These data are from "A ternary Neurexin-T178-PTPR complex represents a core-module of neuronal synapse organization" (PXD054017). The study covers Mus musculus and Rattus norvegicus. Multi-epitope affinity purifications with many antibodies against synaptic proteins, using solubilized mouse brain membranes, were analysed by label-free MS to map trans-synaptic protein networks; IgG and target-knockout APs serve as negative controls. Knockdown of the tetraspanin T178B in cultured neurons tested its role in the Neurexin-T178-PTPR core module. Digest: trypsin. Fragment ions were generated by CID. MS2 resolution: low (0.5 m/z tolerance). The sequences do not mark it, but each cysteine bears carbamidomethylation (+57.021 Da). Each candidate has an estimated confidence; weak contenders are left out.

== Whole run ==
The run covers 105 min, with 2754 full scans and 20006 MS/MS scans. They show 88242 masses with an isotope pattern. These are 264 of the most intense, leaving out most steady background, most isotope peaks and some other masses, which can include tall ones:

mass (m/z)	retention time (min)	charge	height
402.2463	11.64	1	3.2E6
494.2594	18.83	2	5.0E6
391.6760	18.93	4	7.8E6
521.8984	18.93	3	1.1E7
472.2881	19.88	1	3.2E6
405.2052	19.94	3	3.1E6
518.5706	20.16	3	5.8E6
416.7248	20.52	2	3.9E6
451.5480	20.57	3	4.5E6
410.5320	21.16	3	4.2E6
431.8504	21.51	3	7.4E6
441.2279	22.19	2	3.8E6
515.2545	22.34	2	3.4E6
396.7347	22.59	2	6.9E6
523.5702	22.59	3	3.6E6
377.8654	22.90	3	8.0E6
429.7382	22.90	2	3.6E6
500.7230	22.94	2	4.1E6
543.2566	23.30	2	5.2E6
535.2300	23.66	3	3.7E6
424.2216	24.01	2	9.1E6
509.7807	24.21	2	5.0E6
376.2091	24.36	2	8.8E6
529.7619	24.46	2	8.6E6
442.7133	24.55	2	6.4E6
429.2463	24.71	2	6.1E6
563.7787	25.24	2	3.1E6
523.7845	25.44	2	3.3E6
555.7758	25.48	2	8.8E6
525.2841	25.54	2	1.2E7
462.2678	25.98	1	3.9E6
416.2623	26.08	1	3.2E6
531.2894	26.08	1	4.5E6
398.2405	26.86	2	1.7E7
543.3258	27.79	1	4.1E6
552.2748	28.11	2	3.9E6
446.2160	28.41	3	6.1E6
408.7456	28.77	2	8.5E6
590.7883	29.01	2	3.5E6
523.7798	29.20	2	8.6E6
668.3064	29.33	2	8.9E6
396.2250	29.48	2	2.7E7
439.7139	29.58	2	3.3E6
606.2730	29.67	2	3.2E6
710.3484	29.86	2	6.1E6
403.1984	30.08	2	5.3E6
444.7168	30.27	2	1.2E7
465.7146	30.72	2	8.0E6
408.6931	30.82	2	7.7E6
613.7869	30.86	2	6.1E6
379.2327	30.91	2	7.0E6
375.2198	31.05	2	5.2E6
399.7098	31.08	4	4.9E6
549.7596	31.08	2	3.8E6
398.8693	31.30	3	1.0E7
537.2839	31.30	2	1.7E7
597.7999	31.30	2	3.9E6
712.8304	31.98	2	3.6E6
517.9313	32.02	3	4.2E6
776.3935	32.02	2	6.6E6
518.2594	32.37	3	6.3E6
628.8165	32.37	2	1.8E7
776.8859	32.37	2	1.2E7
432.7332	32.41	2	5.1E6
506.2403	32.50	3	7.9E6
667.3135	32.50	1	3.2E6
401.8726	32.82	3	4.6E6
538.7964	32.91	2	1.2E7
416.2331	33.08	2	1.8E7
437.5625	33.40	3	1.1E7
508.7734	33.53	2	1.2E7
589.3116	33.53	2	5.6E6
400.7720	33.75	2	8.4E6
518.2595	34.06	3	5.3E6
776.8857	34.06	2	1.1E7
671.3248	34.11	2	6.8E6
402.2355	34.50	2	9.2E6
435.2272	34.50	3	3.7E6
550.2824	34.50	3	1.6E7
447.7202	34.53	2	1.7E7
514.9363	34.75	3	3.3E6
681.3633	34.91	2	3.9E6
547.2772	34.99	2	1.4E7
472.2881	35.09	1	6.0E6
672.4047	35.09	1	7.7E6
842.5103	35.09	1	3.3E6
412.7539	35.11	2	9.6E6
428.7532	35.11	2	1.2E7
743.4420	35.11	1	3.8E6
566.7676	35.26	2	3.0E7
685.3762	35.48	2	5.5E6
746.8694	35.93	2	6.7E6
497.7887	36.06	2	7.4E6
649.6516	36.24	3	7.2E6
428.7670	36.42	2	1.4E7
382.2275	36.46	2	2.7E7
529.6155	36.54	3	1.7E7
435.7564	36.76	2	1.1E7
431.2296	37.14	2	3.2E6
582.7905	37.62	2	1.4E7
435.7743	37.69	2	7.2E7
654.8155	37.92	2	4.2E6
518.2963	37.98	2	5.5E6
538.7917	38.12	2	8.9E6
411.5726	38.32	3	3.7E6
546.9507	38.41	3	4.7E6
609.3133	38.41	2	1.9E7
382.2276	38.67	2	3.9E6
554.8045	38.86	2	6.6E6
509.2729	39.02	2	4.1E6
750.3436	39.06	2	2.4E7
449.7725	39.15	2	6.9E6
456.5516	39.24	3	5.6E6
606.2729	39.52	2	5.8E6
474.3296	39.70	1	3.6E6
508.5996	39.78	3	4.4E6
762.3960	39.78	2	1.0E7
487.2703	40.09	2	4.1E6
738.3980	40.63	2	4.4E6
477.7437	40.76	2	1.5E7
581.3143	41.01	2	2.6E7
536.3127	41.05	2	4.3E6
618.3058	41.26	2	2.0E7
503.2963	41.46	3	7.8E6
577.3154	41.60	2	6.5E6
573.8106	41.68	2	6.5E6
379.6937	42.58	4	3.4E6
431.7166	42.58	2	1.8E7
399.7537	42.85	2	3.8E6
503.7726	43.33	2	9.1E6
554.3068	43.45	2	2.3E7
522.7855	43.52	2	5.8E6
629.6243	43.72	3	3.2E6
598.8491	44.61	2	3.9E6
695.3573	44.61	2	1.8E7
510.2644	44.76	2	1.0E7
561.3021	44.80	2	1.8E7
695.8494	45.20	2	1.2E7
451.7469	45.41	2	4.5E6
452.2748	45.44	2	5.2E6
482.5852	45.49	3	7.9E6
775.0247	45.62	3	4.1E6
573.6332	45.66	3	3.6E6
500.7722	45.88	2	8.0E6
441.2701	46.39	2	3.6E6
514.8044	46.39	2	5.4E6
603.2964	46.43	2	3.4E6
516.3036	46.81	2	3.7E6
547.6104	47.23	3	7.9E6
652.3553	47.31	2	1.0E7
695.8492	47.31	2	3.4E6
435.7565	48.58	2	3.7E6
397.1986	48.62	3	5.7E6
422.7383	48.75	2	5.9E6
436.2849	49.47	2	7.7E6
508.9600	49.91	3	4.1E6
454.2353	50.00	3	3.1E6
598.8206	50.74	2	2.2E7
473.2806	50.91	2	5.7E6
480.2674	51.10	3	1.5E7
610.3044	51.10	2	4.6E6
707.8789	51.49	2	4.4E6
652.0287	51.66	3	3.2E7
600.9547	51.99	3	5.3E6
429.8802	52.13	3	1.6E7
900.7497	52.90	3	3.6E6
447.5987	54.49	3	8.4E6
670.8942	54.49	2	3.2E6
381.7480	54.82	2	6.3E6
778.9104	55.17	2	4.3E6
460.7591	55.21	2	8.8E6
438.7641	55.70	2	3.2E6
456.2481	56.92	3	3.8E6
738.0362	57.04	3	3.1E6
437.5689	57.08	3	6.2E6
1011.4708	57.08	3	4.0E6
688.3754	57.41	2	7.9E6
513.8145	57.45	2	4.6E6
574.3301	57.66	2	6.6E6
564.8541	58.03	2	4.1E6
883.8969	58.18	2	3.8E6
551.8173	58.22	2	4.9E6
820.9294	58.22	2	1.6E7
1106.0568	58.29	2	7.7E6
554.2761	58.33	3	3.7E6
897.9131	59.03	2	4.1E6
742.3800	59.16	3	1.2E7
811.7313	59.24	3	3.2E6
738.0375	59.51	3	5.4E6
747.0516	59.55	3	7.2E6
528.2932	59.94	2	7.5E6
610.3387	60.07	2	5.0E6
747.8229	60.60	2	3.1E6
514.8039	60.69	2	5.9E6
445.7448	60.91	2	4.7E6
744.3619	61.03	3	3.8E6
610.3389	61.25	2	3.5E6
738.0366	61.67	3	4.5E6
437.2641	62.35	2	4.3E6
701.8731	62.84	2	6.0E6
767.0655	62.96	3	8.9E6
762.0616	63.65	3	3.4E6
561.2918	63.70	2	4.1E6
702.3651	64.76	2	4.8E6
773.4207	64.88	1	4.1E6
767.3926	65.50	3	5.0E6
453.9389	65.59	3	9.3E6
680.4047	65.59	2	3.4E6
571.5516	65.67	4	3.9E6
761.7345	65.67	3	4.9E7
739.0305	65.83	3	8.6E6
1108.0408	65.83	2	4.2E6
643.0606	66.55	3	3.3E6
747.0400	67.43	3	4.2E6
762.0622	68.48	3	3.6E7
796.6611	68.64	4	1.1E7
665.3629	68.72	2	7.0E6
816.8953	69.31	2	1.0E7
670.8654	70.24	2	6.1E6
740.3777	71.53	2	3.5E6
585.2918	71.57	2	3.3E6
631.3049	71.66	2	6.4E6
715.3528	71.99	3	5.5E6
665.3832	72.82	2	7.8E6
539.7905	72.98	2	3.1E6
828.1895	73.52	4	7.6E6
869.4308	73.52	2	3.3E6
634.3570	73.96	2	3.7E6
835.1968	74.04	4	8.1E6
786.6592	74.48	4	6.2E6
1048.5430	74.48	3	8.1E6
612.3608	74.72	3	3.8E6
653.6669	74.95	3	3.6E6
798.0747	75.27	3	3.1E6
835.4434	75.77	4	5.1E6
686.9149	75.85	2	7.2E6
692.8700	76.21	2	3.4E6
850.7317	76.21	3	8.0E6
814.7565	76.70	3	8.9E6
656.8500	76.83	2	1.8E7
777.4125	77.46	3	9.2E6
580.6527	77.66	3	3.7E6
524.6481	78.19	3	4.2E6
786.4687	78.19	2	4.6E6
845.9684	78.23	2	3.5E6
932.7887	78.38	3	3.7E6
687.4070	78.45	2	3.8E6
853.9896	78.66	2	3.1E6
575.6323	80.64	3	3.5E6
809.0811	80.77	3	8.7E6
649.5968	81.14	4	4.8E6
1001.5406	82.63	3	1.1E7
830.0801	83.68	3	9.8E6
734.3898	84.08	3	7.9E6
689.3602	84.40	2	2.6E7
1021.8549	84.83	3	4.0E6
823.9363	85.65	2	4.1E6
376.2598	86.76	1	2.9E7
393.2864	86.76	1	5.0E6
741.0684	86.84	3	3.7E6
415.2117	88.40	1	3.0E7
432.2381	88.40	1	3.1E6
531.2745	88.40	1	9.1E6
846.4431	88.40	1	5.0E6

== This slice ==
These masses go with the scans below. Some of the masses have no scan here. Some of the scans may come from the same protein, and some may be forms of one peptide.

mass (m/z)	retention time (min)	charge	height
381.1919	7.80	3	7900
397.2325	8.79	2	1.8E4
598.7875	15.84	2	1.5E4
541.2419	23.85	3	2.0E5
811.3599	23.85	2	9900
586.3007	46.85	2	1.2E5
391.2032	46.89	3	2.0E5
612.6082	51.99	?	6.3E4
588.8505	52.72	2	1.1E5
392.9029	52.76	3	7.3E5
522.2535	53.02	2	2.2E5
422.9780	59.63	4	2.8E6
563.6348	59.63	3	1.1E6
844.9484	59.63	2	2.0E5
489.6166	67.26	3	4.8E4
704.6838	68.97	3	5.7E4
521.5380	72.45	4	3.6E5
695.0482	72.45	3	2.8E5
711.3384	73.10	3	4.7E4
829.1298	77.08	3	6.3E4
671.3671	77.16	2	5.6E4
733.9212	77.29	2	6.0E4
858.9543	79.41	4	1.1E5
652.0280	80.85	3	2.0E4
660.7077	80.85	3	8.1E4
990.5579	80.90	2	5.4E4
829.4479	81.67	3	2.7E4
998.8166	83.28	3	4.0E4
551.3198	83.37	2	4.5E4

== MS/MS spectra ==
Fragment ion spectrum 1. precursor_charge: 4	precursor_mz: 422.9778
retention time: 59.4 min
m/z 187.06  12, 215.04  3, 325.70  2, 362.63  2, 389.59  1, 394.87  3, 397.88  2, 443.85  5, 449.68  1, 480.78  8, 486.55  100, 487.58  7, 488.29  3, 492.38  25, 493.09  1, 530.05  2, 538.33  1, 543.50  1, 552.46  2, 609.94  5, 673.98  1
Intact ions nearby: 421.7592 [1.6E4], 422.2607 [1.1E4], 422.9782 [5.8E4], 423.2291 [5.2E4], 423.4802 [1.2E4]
Matched peaks: 187.06 (a2), 215.04 (b2), 325.70 (y7+++), 394.87 (y6++), 486.55 (y11-H2O+++), 492.38 (y11+++), 530.05 (y12+++), 538.33 (y4), 552.46 (y8++), 609.94 (y9++)
ID: TIQQDEWHLLHLR
Estimated probability: 99%
Next best: none found
Source protein: Transmembrane protein 178A (Tmem178a, Q9CZ16)

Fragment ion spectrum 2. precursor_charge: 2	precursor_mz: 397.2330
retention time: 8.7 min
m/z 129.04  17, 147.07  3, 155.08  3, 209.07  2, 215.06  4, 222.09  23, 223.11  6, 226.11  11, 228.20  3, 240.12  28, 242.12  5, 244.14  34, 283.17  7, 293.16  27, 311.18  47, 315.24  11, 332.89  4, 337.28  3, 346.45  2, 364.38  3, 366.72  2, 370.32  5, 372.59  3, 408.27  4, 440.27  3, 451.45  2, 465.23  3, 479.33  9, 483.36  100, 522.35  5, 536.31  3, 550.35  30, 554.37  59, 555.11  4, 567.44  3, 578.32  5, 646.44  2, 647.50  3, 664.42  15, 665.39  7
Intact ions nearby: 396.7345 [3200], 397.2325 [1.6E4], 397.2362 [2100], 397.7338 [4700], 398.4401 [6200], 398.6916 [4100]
Matched peaks: none made
ID: unassigned

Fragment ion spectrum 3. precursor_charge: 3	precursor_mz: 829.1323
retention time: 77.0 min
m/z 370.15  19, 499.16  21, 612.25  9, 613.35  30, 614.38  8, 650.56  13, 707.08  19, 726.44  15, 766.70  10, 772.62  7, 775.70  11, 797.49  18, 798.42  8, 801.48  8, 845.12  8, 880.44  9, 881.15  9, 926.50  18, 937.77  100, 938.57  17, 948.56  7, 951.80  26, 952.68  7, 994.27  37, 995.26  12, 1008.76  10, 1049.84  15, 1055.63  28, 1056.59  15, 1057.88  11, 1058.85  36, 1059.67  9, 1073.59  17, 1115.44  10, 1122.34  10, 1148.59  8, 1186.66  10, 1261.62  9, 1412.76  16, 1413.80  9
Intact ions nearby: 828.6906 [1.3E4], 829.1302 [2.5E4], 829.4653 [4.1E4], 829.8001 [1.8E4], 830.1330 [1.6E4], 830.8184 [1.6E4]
Matched peaks: 370.15 (b3), 499.16 (b4), 612.25 (b5), 613.35 (y6), 614.38 (y6 isotope), 650.56 (b11++), 707.08 (y13++ or b12++), 726.44 (y7), 775.70 (y14++), 797.49 (y8), 798.42 (y8 isotope), 845.12 (b14++), 926.50 (y9), 937.77 (y17++), 994.27 (y18++), 1055.63 (b9-H2O or y10-H2O), 1057.88 (b19++), 1058.85 (y19++), 1073.59 (y10 or b9), 1115.44 (y20++), 1186.66 (y11), 1412.76 (y13 or b12)
ID: [Formyl]-EVIELPVKHPELFEALGIAQPK
Estimated probability: 85%
Next best: none found
Source protein: 26S proteasome regulatory subunit 8 (Psmc5, P62196)

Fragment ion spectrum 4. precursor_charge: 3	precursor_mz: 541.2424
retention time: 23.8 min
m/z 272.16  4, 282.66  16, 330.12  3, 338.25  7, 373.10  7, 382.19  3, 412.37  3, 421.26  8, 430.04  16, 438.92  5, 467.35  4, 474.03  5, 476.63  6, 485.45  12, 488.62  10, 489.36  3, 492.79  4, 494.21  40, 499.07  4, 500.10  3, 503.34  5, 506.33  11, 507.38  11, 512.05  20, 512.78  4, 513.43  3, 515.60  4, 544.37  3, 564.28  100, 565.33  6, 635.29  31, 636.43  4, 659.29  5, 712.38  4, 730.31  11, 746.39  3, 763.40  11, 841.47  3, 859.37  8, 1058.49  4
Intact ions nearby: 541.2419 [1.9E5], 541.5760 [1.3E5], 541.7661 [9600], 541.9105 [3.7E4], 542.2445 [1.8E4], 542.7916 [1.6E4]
Matched peaks: 282.66 (y4++), 330.12 (b6++), 338.25 (y2), 382.19 (y6++), 421.26 (b8-H2O++), 430.04 (b8++), 467.35 (y3), 485.45 (b9-H2O++), 494.21 (b9++), 544.37 (b5), 564.28 (y4), 565.33 (y4 isotope), 635.29 (y5), 636.43 (y5 isotope), 659.29 (b6), 712.38 (b7-H2O), 730.31 (b7), 746.39 (y6-NH3), 763.40 (y6), 859.37 (b8), 1058.49 (b10)
ID: N[Deamidated]GKDQDAEQAPEYR
Estimated probability: 95%
Next best: none found
Source protein: Myelin-oligodendrocyte glycoprotein (Mog, Q61885)

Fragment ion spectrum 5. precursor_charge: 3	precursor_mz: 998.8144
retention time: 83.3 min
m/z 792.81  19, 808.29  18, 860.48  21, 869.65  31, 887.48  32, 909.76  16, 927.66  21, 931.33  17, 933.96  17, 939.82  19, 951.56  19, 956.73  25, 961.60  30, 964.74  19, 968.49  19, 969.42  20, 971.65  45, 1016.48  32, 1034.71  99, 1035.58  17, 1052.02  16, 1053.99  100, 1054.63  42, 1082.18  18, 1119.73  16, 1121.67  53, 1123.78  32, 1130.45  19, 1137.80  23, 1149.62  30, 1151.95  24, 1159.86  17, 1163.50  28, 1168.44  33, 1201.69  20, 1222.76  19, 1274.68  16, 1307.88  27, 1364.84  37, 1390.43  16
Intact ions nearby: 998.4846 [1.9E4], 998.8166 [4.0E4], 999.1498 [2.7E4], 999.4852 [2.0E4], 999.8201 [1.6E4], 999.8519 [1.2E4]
Matched peaks: 860.48 (y8), 887.48 (b8), 1016.48 (b9-H2O), 1034.71 (b9), 1035.58 (b9 isotope), 1053.99 (y18++), 1121.67 (y10), 1168.44 (y20++), 1274.68 (b22++), 1307.88 (y11), 1364.84 (y12), 1390.43 (y24++)
ID: LTPSEMDLFPDYGYGWFNTSLLLEGK with an M+1 precursor
Estimated probability: 90%
Next best: none found
Source protein: D-amino-acid oxidase (Dao, P18894)

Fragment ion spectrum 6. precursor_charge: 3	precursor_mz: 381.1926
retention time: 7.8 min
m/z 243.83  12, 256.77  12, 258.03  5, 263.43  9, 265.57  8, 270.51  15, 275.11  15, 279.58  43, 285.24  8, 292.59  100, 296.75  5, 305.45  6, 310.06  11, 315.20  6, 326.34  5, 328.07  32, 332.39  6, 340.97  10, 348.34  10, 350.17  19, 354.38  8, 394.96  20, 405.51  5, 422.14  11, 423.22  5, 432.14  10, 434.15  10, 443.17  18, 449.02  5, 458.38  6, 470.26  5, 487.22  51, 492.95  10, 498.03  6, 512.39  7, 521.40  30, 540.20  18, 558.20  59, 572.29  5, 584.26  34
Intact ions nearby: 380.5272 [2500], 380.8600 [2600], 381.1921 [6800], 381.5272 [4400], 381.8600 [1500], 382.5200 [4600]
Matched peaks: 275.11 (y2), 279.58 (b6++), 292.59 (y5++), 315.20 (b3), 328.07 (b7++), 350.17 (y6++), 434.15 (b9++), 443.17 (b5), 487.22 (y4), 540.20 (b6-H2O), 558.20 (b6), 584.26 (y5)
ID: SRAGADPPDQK
Estimated probability: 99%
Next best: none found
Source protein: Transmembrane protein 178A (Tmem178a, Q9CZ16)

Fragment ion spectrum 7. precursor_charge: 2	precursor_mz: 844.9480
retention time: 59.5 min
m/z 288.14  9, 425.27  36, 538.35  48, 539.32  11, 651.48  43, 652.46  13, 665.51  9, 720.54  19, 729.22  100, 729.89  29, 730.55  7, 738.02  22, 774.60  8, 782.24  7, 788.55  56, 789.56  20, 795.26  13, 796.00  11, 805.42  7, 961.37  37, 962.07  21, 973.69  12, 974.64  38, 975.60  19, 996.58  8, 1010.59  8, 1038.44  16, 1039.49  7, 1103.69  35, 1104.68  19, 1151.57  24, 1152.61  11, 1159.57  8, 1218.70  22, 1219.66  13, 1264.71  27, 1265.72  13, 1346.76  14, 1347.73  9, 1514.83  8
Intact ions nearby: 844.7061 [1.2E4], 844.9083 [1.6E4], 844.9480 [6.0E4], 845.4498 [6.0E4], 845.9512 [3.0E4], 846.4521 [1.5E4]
Matched peaks: 288.14 (y2), 425.27 (y3), 538.35 (y4), 539.32 (y4 isotope), 651.48 (y5), 652.46 (y5 isotope), 729.22 (y11-H2O++), 738.02 (y11++), 788.55 (y6), 789.56 (y6 isotope), 974.64 (y7), 975.60 (y7 isotope), 1010.59 (a8), 1038.44 (b8), 1039.49 (b8 isotope), 1103.69 (y8), 1104.68 (y8 isotope), 1151.57 (b9), 1152.61 (b9 isotope), 1218.70 (y9), 1219.66 (y9 isotope), 1264.71 (b10), 1265.72 (b10 isotope), 1346.76 (y10), 1347.73 (y10 isotope), 1514.83 (b12)
ID: TIQQDEWHLLHLR
Estimated probability: 99%
Next best: none found
Source protein: Transmembrane protein 178A (Tmem178a, Q9CZ16)

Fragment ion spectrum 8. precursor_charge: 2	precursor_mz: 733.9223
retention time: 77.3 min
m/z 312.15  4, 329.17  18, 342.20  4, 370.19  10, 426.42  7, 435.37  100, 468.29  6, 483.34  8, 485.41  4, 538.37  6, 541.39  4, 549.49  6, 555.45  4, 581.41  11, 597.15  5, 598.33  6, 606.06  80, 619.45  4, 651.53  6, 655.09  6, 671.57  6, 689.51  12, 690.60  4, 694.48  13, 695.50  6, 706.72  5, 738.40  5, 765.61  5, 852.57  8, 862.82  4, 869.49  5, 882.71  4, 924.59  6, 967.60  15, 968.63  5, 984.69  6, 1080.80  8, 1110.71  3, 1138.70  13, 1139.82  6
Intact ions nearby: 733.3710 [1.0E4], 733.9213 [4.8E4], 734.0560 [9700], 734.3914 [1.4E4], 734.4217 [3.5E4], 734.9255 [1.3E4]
Matched peaks: 312.15 (y3-NH3), 329.17 (y3), 342.20 (a3), 370.19 (b3), 435.37 (y8++), 468.29 (y4-NH3), 483.34 (b4), 485.41 (y4), 549.49 (y10++), 581.41 (y5-NH3), 606.06 (y11++), 694.48 (y6-NH3), 695.50 (y6-NH3 isotope), 738.40 (b7-H2O), 852.57 (y8-NH3), 967.60 (y9-NH3), 968.63 (y9-NH3 isotope), 984.69 (y9), 1110.71 (a10), 1138.70 (b10), 1139.82 (b10 isotope)
ID: [Formyl]-IDILDSALLRPGR
Estimated probability: 85%
Next best: none found
Source protein: 26S proteasome regulatory subunit 8 (Psmc5, P62196)

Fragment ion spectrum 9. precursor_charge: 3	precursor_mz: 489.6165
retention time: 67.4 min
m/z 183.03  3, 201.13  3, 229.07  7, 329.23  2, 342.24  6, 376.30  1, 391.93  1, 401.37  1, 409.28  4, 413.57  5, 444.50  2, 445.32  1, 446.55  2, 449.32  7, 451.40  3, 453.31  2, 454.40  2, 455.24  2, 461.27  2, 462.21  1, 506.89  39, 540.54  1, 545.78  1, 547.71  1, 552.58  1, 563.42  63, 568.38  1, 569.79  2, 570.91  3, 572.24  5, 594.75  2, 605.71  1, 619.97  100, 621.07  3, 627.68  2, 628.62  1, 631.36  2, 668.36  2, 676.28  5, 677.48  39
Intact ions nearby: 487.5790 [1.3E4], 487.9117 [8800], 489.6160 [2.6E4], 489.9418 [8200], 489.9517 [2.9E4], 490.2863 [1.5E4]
Matched peaks: 201.13 (a2), 229.07 (b2), 342.24 (b3), 449.32 (y8++), 506.89 (y9++), 563.42 (y10++), 619.97 (y11++), 677.48 (y12++)
ID: IDILDS[Formyl]ALLRPGR
Estimated probability: 90%
Next best: none found
Source protein: 26S proteasome regulatory subunit 8 (Psmc5, P62196)

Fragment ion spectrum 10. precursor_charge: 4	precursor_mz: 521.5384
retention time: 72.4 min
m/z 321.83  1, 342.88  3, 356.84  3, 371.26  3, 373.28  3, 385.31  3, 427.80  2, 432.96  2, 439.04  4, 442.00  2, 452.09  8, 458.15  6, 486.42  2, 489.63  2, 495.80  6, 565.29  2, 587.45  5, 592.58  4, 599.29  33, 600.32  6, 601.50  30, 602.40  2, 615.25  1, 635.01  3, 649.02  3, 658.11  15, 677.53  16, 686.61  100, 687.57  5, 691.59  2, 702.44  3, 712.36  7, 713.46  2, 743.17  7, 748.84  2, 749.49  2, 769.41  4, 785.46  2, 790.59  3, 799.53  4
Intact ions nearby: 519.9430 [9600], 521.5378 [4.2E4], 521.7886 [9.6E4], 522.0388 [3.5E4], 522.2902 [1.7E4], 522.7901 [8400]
Matched peaks: 373.28 (y3), 486.42 (y4), 587.45 (y5), 599.29 (b4), 600.32 (b4 isotope), 601.50 (y10++), 635.01 (b10++), 658.11 (y11++), 677.53 (y12-H2O++), 686.61 (y12++), 702.44 (y6), 712.36 (b5), 713.46 (b5 isotope), 748.84 (b12++), 769.41 (b6), 799.53 (b13++)
ID: KCYFLGIDRDIDTLILK
Estimated probability: 99%
Next best: none found
Source protein: Transmembrane protein 178A (Tmem178a, Q9CZ16)

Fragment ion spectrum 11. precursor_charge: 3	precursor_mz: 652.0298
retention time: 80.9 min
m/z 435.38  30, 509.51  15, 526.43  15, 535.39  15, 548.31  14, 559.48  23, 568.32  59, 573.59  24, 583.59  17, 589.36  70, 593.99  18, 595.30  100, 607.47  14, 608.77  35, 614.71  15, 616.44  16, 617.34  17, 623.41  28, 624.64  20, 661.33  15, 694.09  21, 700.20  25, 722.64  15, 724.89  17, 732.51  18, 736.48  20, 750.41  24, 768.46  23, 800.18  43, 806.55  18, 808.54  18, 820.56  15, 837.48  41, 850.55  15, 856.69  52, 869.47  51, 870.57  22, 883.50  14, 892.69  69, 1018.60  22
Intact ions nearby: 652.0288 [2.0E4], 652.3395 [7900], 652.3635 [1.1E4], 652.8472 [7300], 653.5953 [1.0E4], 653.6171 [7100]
Matched peaks: 559.48 (b10++), 593.99 (b11-H2O++), 724.89 (b13++), 750.41 (y6), 808.54 (b7), 837.48 (y7), 850.55 (y15++), 1018.60 (b9)
ID: [Formyl]-ILPNKVDPLVSLMMVEK
Estimated probability: 35%
Next best: none found
Source protein: 26S proteasome regulatory subunit 8 (Psmc5, P62196), if the peptide is right

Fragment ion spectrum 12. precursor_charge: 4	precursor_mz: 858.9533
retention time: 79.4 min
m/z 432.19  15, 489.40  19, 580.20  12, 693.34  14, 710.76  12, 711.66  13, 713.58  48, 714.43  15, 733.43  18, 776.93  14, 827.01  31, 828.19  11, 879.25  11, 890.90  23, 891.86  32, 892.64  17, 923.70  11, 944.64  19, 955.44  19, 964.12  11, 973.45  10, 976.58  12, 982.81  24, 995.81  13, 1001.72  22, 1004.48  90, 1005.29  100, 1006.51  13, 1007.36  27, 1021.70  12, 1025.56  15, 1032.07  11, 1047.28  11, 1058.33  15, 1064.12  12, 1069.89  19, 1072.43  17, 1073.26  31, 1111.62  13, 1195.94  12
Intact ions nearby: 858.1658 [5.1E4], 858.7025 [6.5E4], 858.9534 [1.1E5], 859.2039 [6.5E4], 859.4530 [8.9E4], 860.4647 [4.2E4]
Matched peaks: 432.19 (y4), 489.40 (y5), 711.66 (b13++), 713.58 (y13++), 733.43 (y7), 776.93 (b14++), 891.86 (y16++), 944.64 (b25+++), 955.44 (b17++), 1004.48 (b18++), 1025.56 (y9), 1069.89 (y29+++), 1072.43 (y19++)
ID: ILPN[Deamidated]KVDPLVSLMMVEKVPDSTYEMIGGLDK
Estimated probability: 55%
Next best: ILPNKVDPLVSLMMVEKVPDSTYEMIGGLDK with an M+1 precursor, probability 15%
The extra dalton could be deamidation or an isotope peak.
Source protein: 26S proteasome regulatory subunit 8 (Psmc5, P62196), if the peptide is right

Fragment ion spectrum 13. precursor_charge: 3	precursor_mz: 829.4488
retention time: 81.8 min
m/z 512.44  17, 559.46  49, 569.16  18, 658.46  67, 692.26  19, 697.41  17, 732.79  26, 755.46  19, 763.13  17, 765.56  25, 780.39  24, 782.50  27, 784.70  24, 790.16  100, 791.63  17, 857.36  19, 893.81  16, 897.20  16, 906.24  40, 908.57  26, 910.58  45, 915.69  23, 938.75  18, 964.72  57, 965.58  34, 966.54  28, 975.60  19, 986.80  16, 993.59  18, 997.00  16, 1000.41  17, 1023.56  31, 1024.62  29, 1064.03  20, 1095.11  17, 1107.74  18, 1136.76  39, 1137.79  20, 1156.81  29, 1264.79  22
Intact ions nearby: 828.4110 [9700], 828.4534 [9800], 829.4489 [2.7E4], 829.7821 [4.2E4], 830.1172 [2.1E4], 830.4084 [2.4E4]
Matched peaks: 512.44 (b8++ or a4), 559.46 (y5), 569.16 (b9++), 658.46 (y6), 697.41 (b11++), 732.79 (y13++), 765.56 (b6-NH3), 782.50 (b6), 790.16 (b13++), 906.24 (b15-H2O++), 908.57 (y8), 910.58 (b7), 964.72 (b16++), 965.58 (y9), 1023.56 (b8), 1136.76 (b9), 1137.79 (b9 isotope), 1156.81 (b20++), 1264.79 (b10)
ID: [Formyl]-LLREELQLLQEQGSYVGEVVR
Estimated probability: 80%
Next best: none found
Source protein: 26S proteasome regulatory subunit 8 (Psmc5, P62196), if the peptide is right

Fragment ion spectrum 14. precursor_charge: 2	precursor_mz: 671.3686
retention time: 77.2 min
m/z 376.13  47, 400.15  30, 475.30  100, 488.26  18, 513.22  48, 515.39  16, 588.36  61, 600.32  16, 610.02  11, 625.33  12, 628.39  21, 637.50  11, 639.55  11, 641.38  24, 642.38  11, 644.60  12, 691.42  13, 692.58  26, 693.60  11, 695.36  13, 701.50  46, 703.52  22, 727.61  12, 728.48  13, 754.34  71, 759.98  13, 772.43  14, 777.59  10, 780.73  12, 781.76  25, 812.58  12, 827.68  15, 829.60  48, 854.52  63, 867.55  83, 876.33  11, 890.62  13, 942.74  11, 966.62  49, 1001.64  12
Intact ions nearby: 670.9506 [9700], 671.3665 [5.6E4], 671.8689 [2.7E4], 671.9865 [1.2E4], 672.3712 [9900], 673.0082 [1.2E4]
Matched peaks: 376.13 (y3), 400.15 (b3), 475.30 (y4), 513.22 (b4), 588.36 (y5), 641.38 (b5), 642.38 (b5 isotope), 701.50 (y6), 754.34 (b6), 829.60 (y7), 867.55 (b7), 942.74 (y8), 966.62 (b8)
ID: [Formyl]-IEELQLIVNDK
Estimated probability: 90%
Next best: none found
Source protein: 26S proteasome regulatory subunit 8 (Psmc5, P62196)

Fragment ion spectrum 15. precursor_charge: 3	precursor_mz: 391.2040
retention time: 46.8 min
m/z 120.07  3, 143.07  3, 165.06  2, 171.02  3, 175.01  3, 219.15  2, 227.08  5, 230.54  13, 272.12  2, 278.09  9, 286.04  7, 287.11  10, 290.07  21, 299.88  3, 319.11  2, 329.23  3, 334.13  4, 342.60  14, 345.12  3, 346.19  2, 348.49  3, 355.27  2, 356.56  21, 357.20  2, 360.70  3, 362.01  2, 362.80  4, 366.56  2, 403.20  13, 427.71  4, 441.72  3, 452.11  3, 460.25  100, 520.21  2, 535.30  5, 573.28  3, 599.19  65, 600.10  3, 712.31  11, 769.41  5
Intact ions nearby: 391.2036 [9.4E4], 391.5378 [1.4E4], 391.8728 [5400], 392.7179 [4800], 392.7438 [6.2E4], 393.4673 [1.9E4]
Relative to scan 10, the neutral mass is about 911.53 Da lighter. Shared peaks include that scan's b4, b5 and b6. Shifted by that mass, divided by the ion's charge: scan 10's y12++ to 230.54 (y4++ here).
Matched peaks: 120.07 (imm. F), 175.01 (y1), 230.54 (y4++), 278.09 (y5-H2O++), 287.11 (y5++), 290.07 (y2), 356.56 (b5++), 360.70 (y6++), 403.20 (y3), 441.72 (b7++), 452.11 (b3), 460.25 (y4), 573.28 (y5), 599.19 (b4), 600.10 (b4 isotope), 712.31 (b5), 769.41 (b6)
ID: KCYFLGIDR
Estimated probability: 99%
Next best: none found
Source protein: Transmembrane protein 178A (Tmem178a, Q9CZ16)

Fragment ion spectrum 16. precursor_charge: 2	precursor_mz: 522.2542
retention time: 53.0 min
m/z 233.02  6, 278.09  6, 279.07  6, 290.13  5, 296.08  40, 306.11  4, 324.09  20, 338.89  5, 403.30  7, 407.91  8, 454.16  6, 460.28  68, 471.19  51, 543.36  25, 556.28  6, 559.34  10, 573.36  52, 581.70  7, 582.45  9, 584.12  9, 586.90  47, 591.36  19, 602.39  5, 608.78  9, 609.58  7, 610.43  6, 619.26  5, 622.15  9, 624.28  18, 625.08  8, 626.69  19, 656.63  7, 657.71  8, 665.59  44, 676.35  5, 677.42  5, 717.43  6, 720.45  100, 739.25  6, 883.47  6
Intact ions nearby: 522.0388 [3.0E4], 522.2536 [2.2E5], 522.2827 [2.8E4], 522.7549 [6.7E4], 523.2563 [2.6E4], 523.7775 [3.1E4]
Against scan 15, this peptide measures about 128.10 Da lighter. The peaks in common include that scan's y2, y3, y4 and y5. Moved by the same mass: scan 15's b3 to 324.09 (b2 here), b4 to 471.19 (b3 here).
Matched peaks: 290.13 (y2), 296.08 (a2), 306.11 (b2-H2O), 324.09 (b2), 403.30 (y3), 454.16 (b3-NH3), 460.28 (y4), 471.19 (b3), 573.36 (y5), 624.28 (b5-NH3), 625.08 (b5-NH3 isotope), 720.45 (y6), 883.47 (y7)
ID: CYFLGIDR
Estimated probability: 99%
Next best: none found
Source protein: Transmembrane protein 178A (Tmem178a, Q9CZ16)

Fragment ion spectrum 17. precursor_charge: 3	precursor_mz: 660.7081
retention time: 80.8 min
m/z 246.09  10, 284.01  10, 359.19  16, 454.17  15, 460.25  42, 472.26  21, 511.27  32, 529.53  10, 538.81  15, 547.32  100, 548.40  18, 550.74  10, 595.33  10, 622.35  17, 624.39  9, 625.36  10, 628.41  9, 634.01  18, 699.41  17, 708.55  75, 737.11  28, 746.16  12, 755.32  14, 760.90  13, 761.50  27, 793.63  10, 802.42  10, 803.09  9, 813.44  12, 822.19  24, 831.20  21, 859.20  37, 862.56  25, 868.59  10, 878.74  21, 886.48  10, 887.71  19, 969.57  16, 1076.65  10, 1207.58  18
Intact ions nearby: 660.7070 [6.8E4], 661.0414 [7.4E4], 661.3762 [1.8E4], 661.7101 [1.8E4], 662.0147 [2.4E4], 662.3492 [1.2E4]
Matched peaks: 246.09 (y2), 359.19 (y3 or b4), 454.17 (b5-H2O), 460.25 (y4), 472.26 (b5), 538.81 (y10-H2O++), 547.32 (y5), 548.40 (y5 isotope), 595.33 (y11-H2O++), 708.55 (b14-H2O++), 755.32 (b8-H2O or y14++), 760.90 (b15++), 761.50 (y7), 802.42 (b16-H2O++ or y15-H2O++), 859.20 (b17-H2O++), 862.56 (y8), 886.48 (b9), 887.71 (y17-H2O++), 969.57 (b10-H2O), 1207.58 (y11)
ID: TSLGITTVLTMTTLSTIAR
Estimated probability: 99%
Next best: none found
Source protein: Gamma-aminobutyric acid receptor subunit gamma-2 (Gabrg2, P22723) (or a close relative)

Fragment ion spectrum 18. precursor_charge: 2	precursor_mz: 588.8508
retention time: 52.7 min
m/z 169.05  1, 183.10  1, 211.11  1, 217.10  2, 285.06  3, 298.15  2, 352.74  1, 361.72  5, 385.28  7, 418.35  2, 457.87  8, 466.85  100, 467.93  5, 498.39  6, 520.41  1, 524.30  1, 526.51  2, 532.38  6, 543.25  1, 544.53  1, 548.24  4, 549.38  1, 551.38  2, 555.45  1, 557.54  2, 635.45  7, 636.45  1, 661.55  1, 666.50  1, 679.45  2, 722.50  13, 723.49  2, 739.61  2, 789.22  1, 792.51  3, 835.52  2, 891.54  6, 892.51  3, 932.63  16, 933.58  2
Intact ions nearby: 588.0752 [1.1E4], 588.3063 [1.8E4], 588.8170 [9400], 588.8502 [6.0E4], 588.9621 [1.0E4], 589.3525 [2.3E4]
Matched peaks: 217.10 (a2), 361.72 (y6++), 385.28 (y3), 418.35 (y7++), 457.87 (y8-H2O++), 466.85 (y8++), 498.39 (y4), 532.38 (y9++), 635.45 (y5), 636.45 (y5 isotope), 679.45 (b6), 722.50 (y6), 723.49 (y6 isotope), 792.51 (b7), 835.52 (y7), 932.63 (y8), 933.58 (y8 isotope)
ID: LMPLSHLPLR
Estimated probability: 99%
Next best: none found
Source protein: Transmembrane protein 178A (Tmem178a, Q9CZ16)

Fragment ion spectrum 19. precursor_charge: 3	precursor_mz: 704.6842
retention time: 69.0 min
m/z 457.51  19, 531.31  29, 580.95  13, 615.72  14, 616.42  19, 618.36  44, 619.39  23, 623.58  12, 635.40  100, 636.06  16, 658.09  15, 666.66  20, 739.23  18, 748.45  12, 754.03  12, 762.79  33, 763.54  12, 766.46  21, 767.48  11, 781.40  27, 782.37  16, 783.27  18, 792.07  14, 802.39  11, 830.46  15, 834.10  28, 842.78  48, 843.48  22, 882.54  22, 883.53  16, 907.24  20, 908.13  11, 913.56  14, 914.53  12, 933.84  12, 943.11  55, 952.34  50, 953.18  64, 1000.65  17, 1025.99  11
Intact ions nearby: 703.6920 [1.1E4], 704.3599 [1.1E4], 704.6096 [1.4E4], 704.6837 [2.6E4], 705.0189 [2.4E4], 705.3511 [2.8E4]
Matched peaks: 531.31 (y4), 615.72 (b11++), 618.36 (y5), 619.39 (y5 isotope), 762.79 (y13++), 781.40 (y6), 782.37 (y6 isotope), 802.39 (b7), 842.78 (y14++), 882.54 (y7), 883.53 (y7 isotope), 907.24 (y15++)
ID: LDAECGRPLFATYSGLWR
Estimated probability: 99%
Next best: none found
Source protein: Transmembrane protein 178A (Tmem178a, Q9CZ16)

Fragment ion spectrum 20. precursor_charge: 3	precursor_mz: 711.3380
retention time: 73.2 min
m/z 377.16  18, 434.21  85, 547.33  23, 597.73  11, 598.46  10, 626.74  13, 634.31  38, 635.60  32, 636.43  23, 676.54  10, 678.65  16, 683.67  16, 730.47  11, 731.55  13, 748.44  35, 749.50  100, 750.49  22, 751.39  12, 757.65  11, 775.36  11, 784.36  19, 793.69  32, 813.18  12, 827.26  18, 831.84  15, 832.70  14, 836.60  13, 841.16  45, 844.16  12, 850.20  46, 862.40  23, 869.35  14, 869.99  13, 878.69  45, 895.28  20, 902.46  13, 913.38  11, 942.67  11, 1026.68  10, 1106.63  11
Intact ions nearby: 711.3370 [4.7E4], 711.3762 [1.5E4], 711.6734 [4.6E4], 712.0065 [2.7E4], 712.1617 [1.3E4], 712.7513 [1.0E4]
Matched peaks: 377.16 (y3), 434.21 (y4), 547.33 (y5), 634.31 (y6), 635.60 (b11++), 730.47 (b7-H2O), 748.44 (b7), 749.50 (y13++ or y7), 784.36 (b14-H2O++), 793.69 (b14++), 850.20 (b15++), 862.40 (y8), 878.69 (b16++), 1106.63 (y10)
ID: EHAPSIIFMDEIDSIGSS[Formyl]R
Estimated probability: 45%
Next best: EHAPSIIFMDEIDSIGS[Formyl]SR, probability 45%
Same sequence; the site is what is uncertain.
Source protein: 26S proteasome regulatory subunit 8 (Psmc5, P62196)

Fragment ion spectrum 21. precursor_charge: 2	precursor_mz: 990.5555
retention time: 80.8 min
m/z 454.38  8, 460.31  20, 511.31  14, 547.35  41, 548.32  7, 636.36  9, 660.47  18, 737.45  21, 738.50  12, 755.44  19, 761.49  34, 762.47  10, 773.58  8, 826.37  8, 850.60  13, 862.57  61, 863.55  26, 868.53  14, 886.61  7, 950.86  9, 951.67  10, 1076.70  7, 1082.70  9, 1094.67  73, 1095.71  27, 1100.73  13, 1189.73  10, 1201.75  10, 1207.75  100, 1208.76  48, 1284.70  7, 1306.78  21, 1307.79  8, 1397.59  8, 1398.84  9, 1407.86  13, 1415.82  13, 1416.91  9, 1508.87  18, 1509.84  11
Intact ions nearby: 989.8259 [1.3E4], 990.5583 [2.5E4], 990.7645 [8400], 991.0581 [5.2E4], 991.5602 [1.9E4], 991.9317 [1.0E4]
The same neutral mass as scan 17, at another charge and at about the same time. Recurring here: that scan's b9, y4, y5, y7, y8 and y11.
Matched peaks: 454.38 (b5-H2O), 460.31 (y4), 547.35 (y5), 548.32 (y5 isotope), 660.47 (y6), 755.44 (b8-H2O), 761.49 (y7), 762.47 (y7 isotope), 773.58 (b8), 862.57 (y8), 863.55 (y8 isotope), 868.53 (b9-H2O), 886.61 (b9), 1076.70 (y10-H2O), 1094.67 (y10), 1095.71 (y10 isotope), 1100.73 (b11-H2O), 1189.73 (y11-H2O), 1201.75 (b12-H2O), 1207.75 (y11), 1208.76 (y11 isotope), 1306.78 (y12), 1307.79 (y12 isotope), 1407.86 (y13), 1415.82 (b14-H2O), 1416.91 (b14-H2O isotope), 1508.87 (y14), 1509.84 (y14 isotope)
ID: TSLGITTVLTMTTLSTIAR
Estimated probability: 99%
Next best: none found
Source protein: Gamma-aminobutyric acid receptor subunit gamma-2 (Gabrg2, P22723) (or a close relative)

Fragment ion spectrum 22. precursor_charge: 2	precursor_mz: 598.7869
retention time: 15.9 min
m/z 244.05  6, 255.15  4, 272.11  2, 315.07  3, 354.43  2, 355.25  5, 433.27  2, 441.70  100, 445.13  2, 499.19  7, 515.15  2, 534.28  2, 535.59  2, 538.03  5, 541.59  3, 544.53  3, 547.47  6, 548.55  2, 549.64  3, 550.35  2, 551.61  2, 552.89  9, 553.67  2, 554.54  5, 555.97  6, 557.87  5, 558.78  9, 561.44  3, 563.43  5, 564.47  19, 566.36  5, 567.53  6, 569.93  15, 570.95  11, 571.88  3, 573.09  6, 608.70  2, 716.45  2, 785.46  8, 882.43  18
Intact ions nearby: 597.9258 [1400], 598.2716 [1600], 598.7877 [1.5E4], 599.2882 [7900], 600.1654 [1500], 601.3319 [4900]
Matched peaks: 272.11 (y2-NH3), 315.07 (b4), 441.70 (y7++), 445.13 (y3), 499.19 (y8++), 563.43 (y10++), 573.09 (y4), 785.46 (y6), 882.43 (y7)
ID: AGADPPDQK[Formyl]NR
Estimated probability: 85%
Next best: none found
Source protein: Transmembrane protein 178A (Tmem178a, Q9CZ16)

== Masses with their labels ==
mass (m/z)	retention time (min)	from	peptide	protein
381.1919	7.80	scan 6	SRAGADPPDQK	Tmem178a
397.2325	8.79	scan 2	not assigned	-
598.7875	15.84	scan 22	AGADPPDQK[Formyl]NR	Tmem178a
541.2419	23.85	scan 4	N[Deamidated]GKDQDAEQAPEYR	Mog
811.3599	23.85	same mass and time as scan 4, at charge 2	N[Deamidated]GKDQDAEQAPEYR	Mog
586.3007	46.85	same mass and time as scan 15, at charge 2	KCYFLGIDR	Tmem178a
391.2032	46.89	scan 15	KCYFLGIDR	Tmem178a
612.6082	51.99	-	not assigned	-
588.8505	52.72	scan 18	LMPLSHLPLR	Tmem178a
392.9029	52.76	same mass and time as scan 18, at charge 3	LMPLSHLPLR	Tmem178a
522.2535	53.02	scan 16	CYFLGIDR	Tmem178a
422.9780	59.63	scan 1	TIQQDEWHLLHLR	Tmem178a
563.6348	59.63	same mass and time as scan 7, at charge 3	TIQQDEWHLLHLR	Tmem178a
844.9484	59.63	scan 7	TIQQDEWHLLHLR	Tmem178a
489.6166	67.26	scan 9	IDILDS[Formyl]ALLRPGR	Psmc5
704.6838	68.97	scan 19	LDAECGRPLFATYSGLWR	Tmem178a
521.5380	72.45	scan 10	KCYFLGIDRDIDTLILK	Tmem178a
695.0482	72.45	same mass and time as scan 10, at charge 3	KCYFLGIDRDIDTLILK	Tmem178a
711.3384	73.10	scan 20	EHAPSIIFMDEIDSIGSS[Formyl]R (site uncertain)	Psmc5
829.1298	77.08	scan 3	[Formyl]-EVIELPVKHPELFEALGIAQPK	Psmc5
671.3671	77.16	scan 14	[Formyl]-IEELQLIVNDK	Psmc5
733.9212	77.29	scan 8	[Formyl]-IDILDSALLRPGR	Psmc5
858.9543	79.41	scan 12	ILPN[Deamidated]KVDPLVSLMMVEKVPDSTYEMIGGLDK (uncertain)	Psmc5, if the peptide is right
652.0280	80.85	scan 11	[Formyl]-ILPNKVDPLVSLMMVEK (only a guess)	Psmc5, if the peptide is right
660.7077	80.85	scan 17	TSLGITTVLTMTTLSTIAR	Gabrg2 (or a close relative)
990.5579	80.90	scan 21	TSLGITTVLTMTTLSTIAR	Gabrg2 (or a close relative)
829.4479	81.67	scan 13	[Formyl]-LLREELQLLQEQGSYVGEVVR (uncertain)	Psmc5, if the peptide is right
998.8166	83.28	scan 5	LTPSEMDLFPDYGYGWFNTSLLLEGK with an M+1 precursor	Dao
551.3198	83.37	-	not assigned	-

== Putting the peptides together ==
- Scans 1, 6, 7, 10, 15, 16, 18, 19 and 22: 8 peptides of Transmembrane protein 178A (Tmem178a, Q9CZ16). These scans cover residues 46-68, 99-133 and 162-174 of its 297 residues.
- Scans 3, 8, 9, 14 and 20: 4 peptides of 26S proteasome regulatory subunit 8 (Psmc5, P62196). These scans cover residues 28-38, 163-184, 240-258 and 298-310 of its 406 residues. Scans 11, 12 and 13 may belong here too.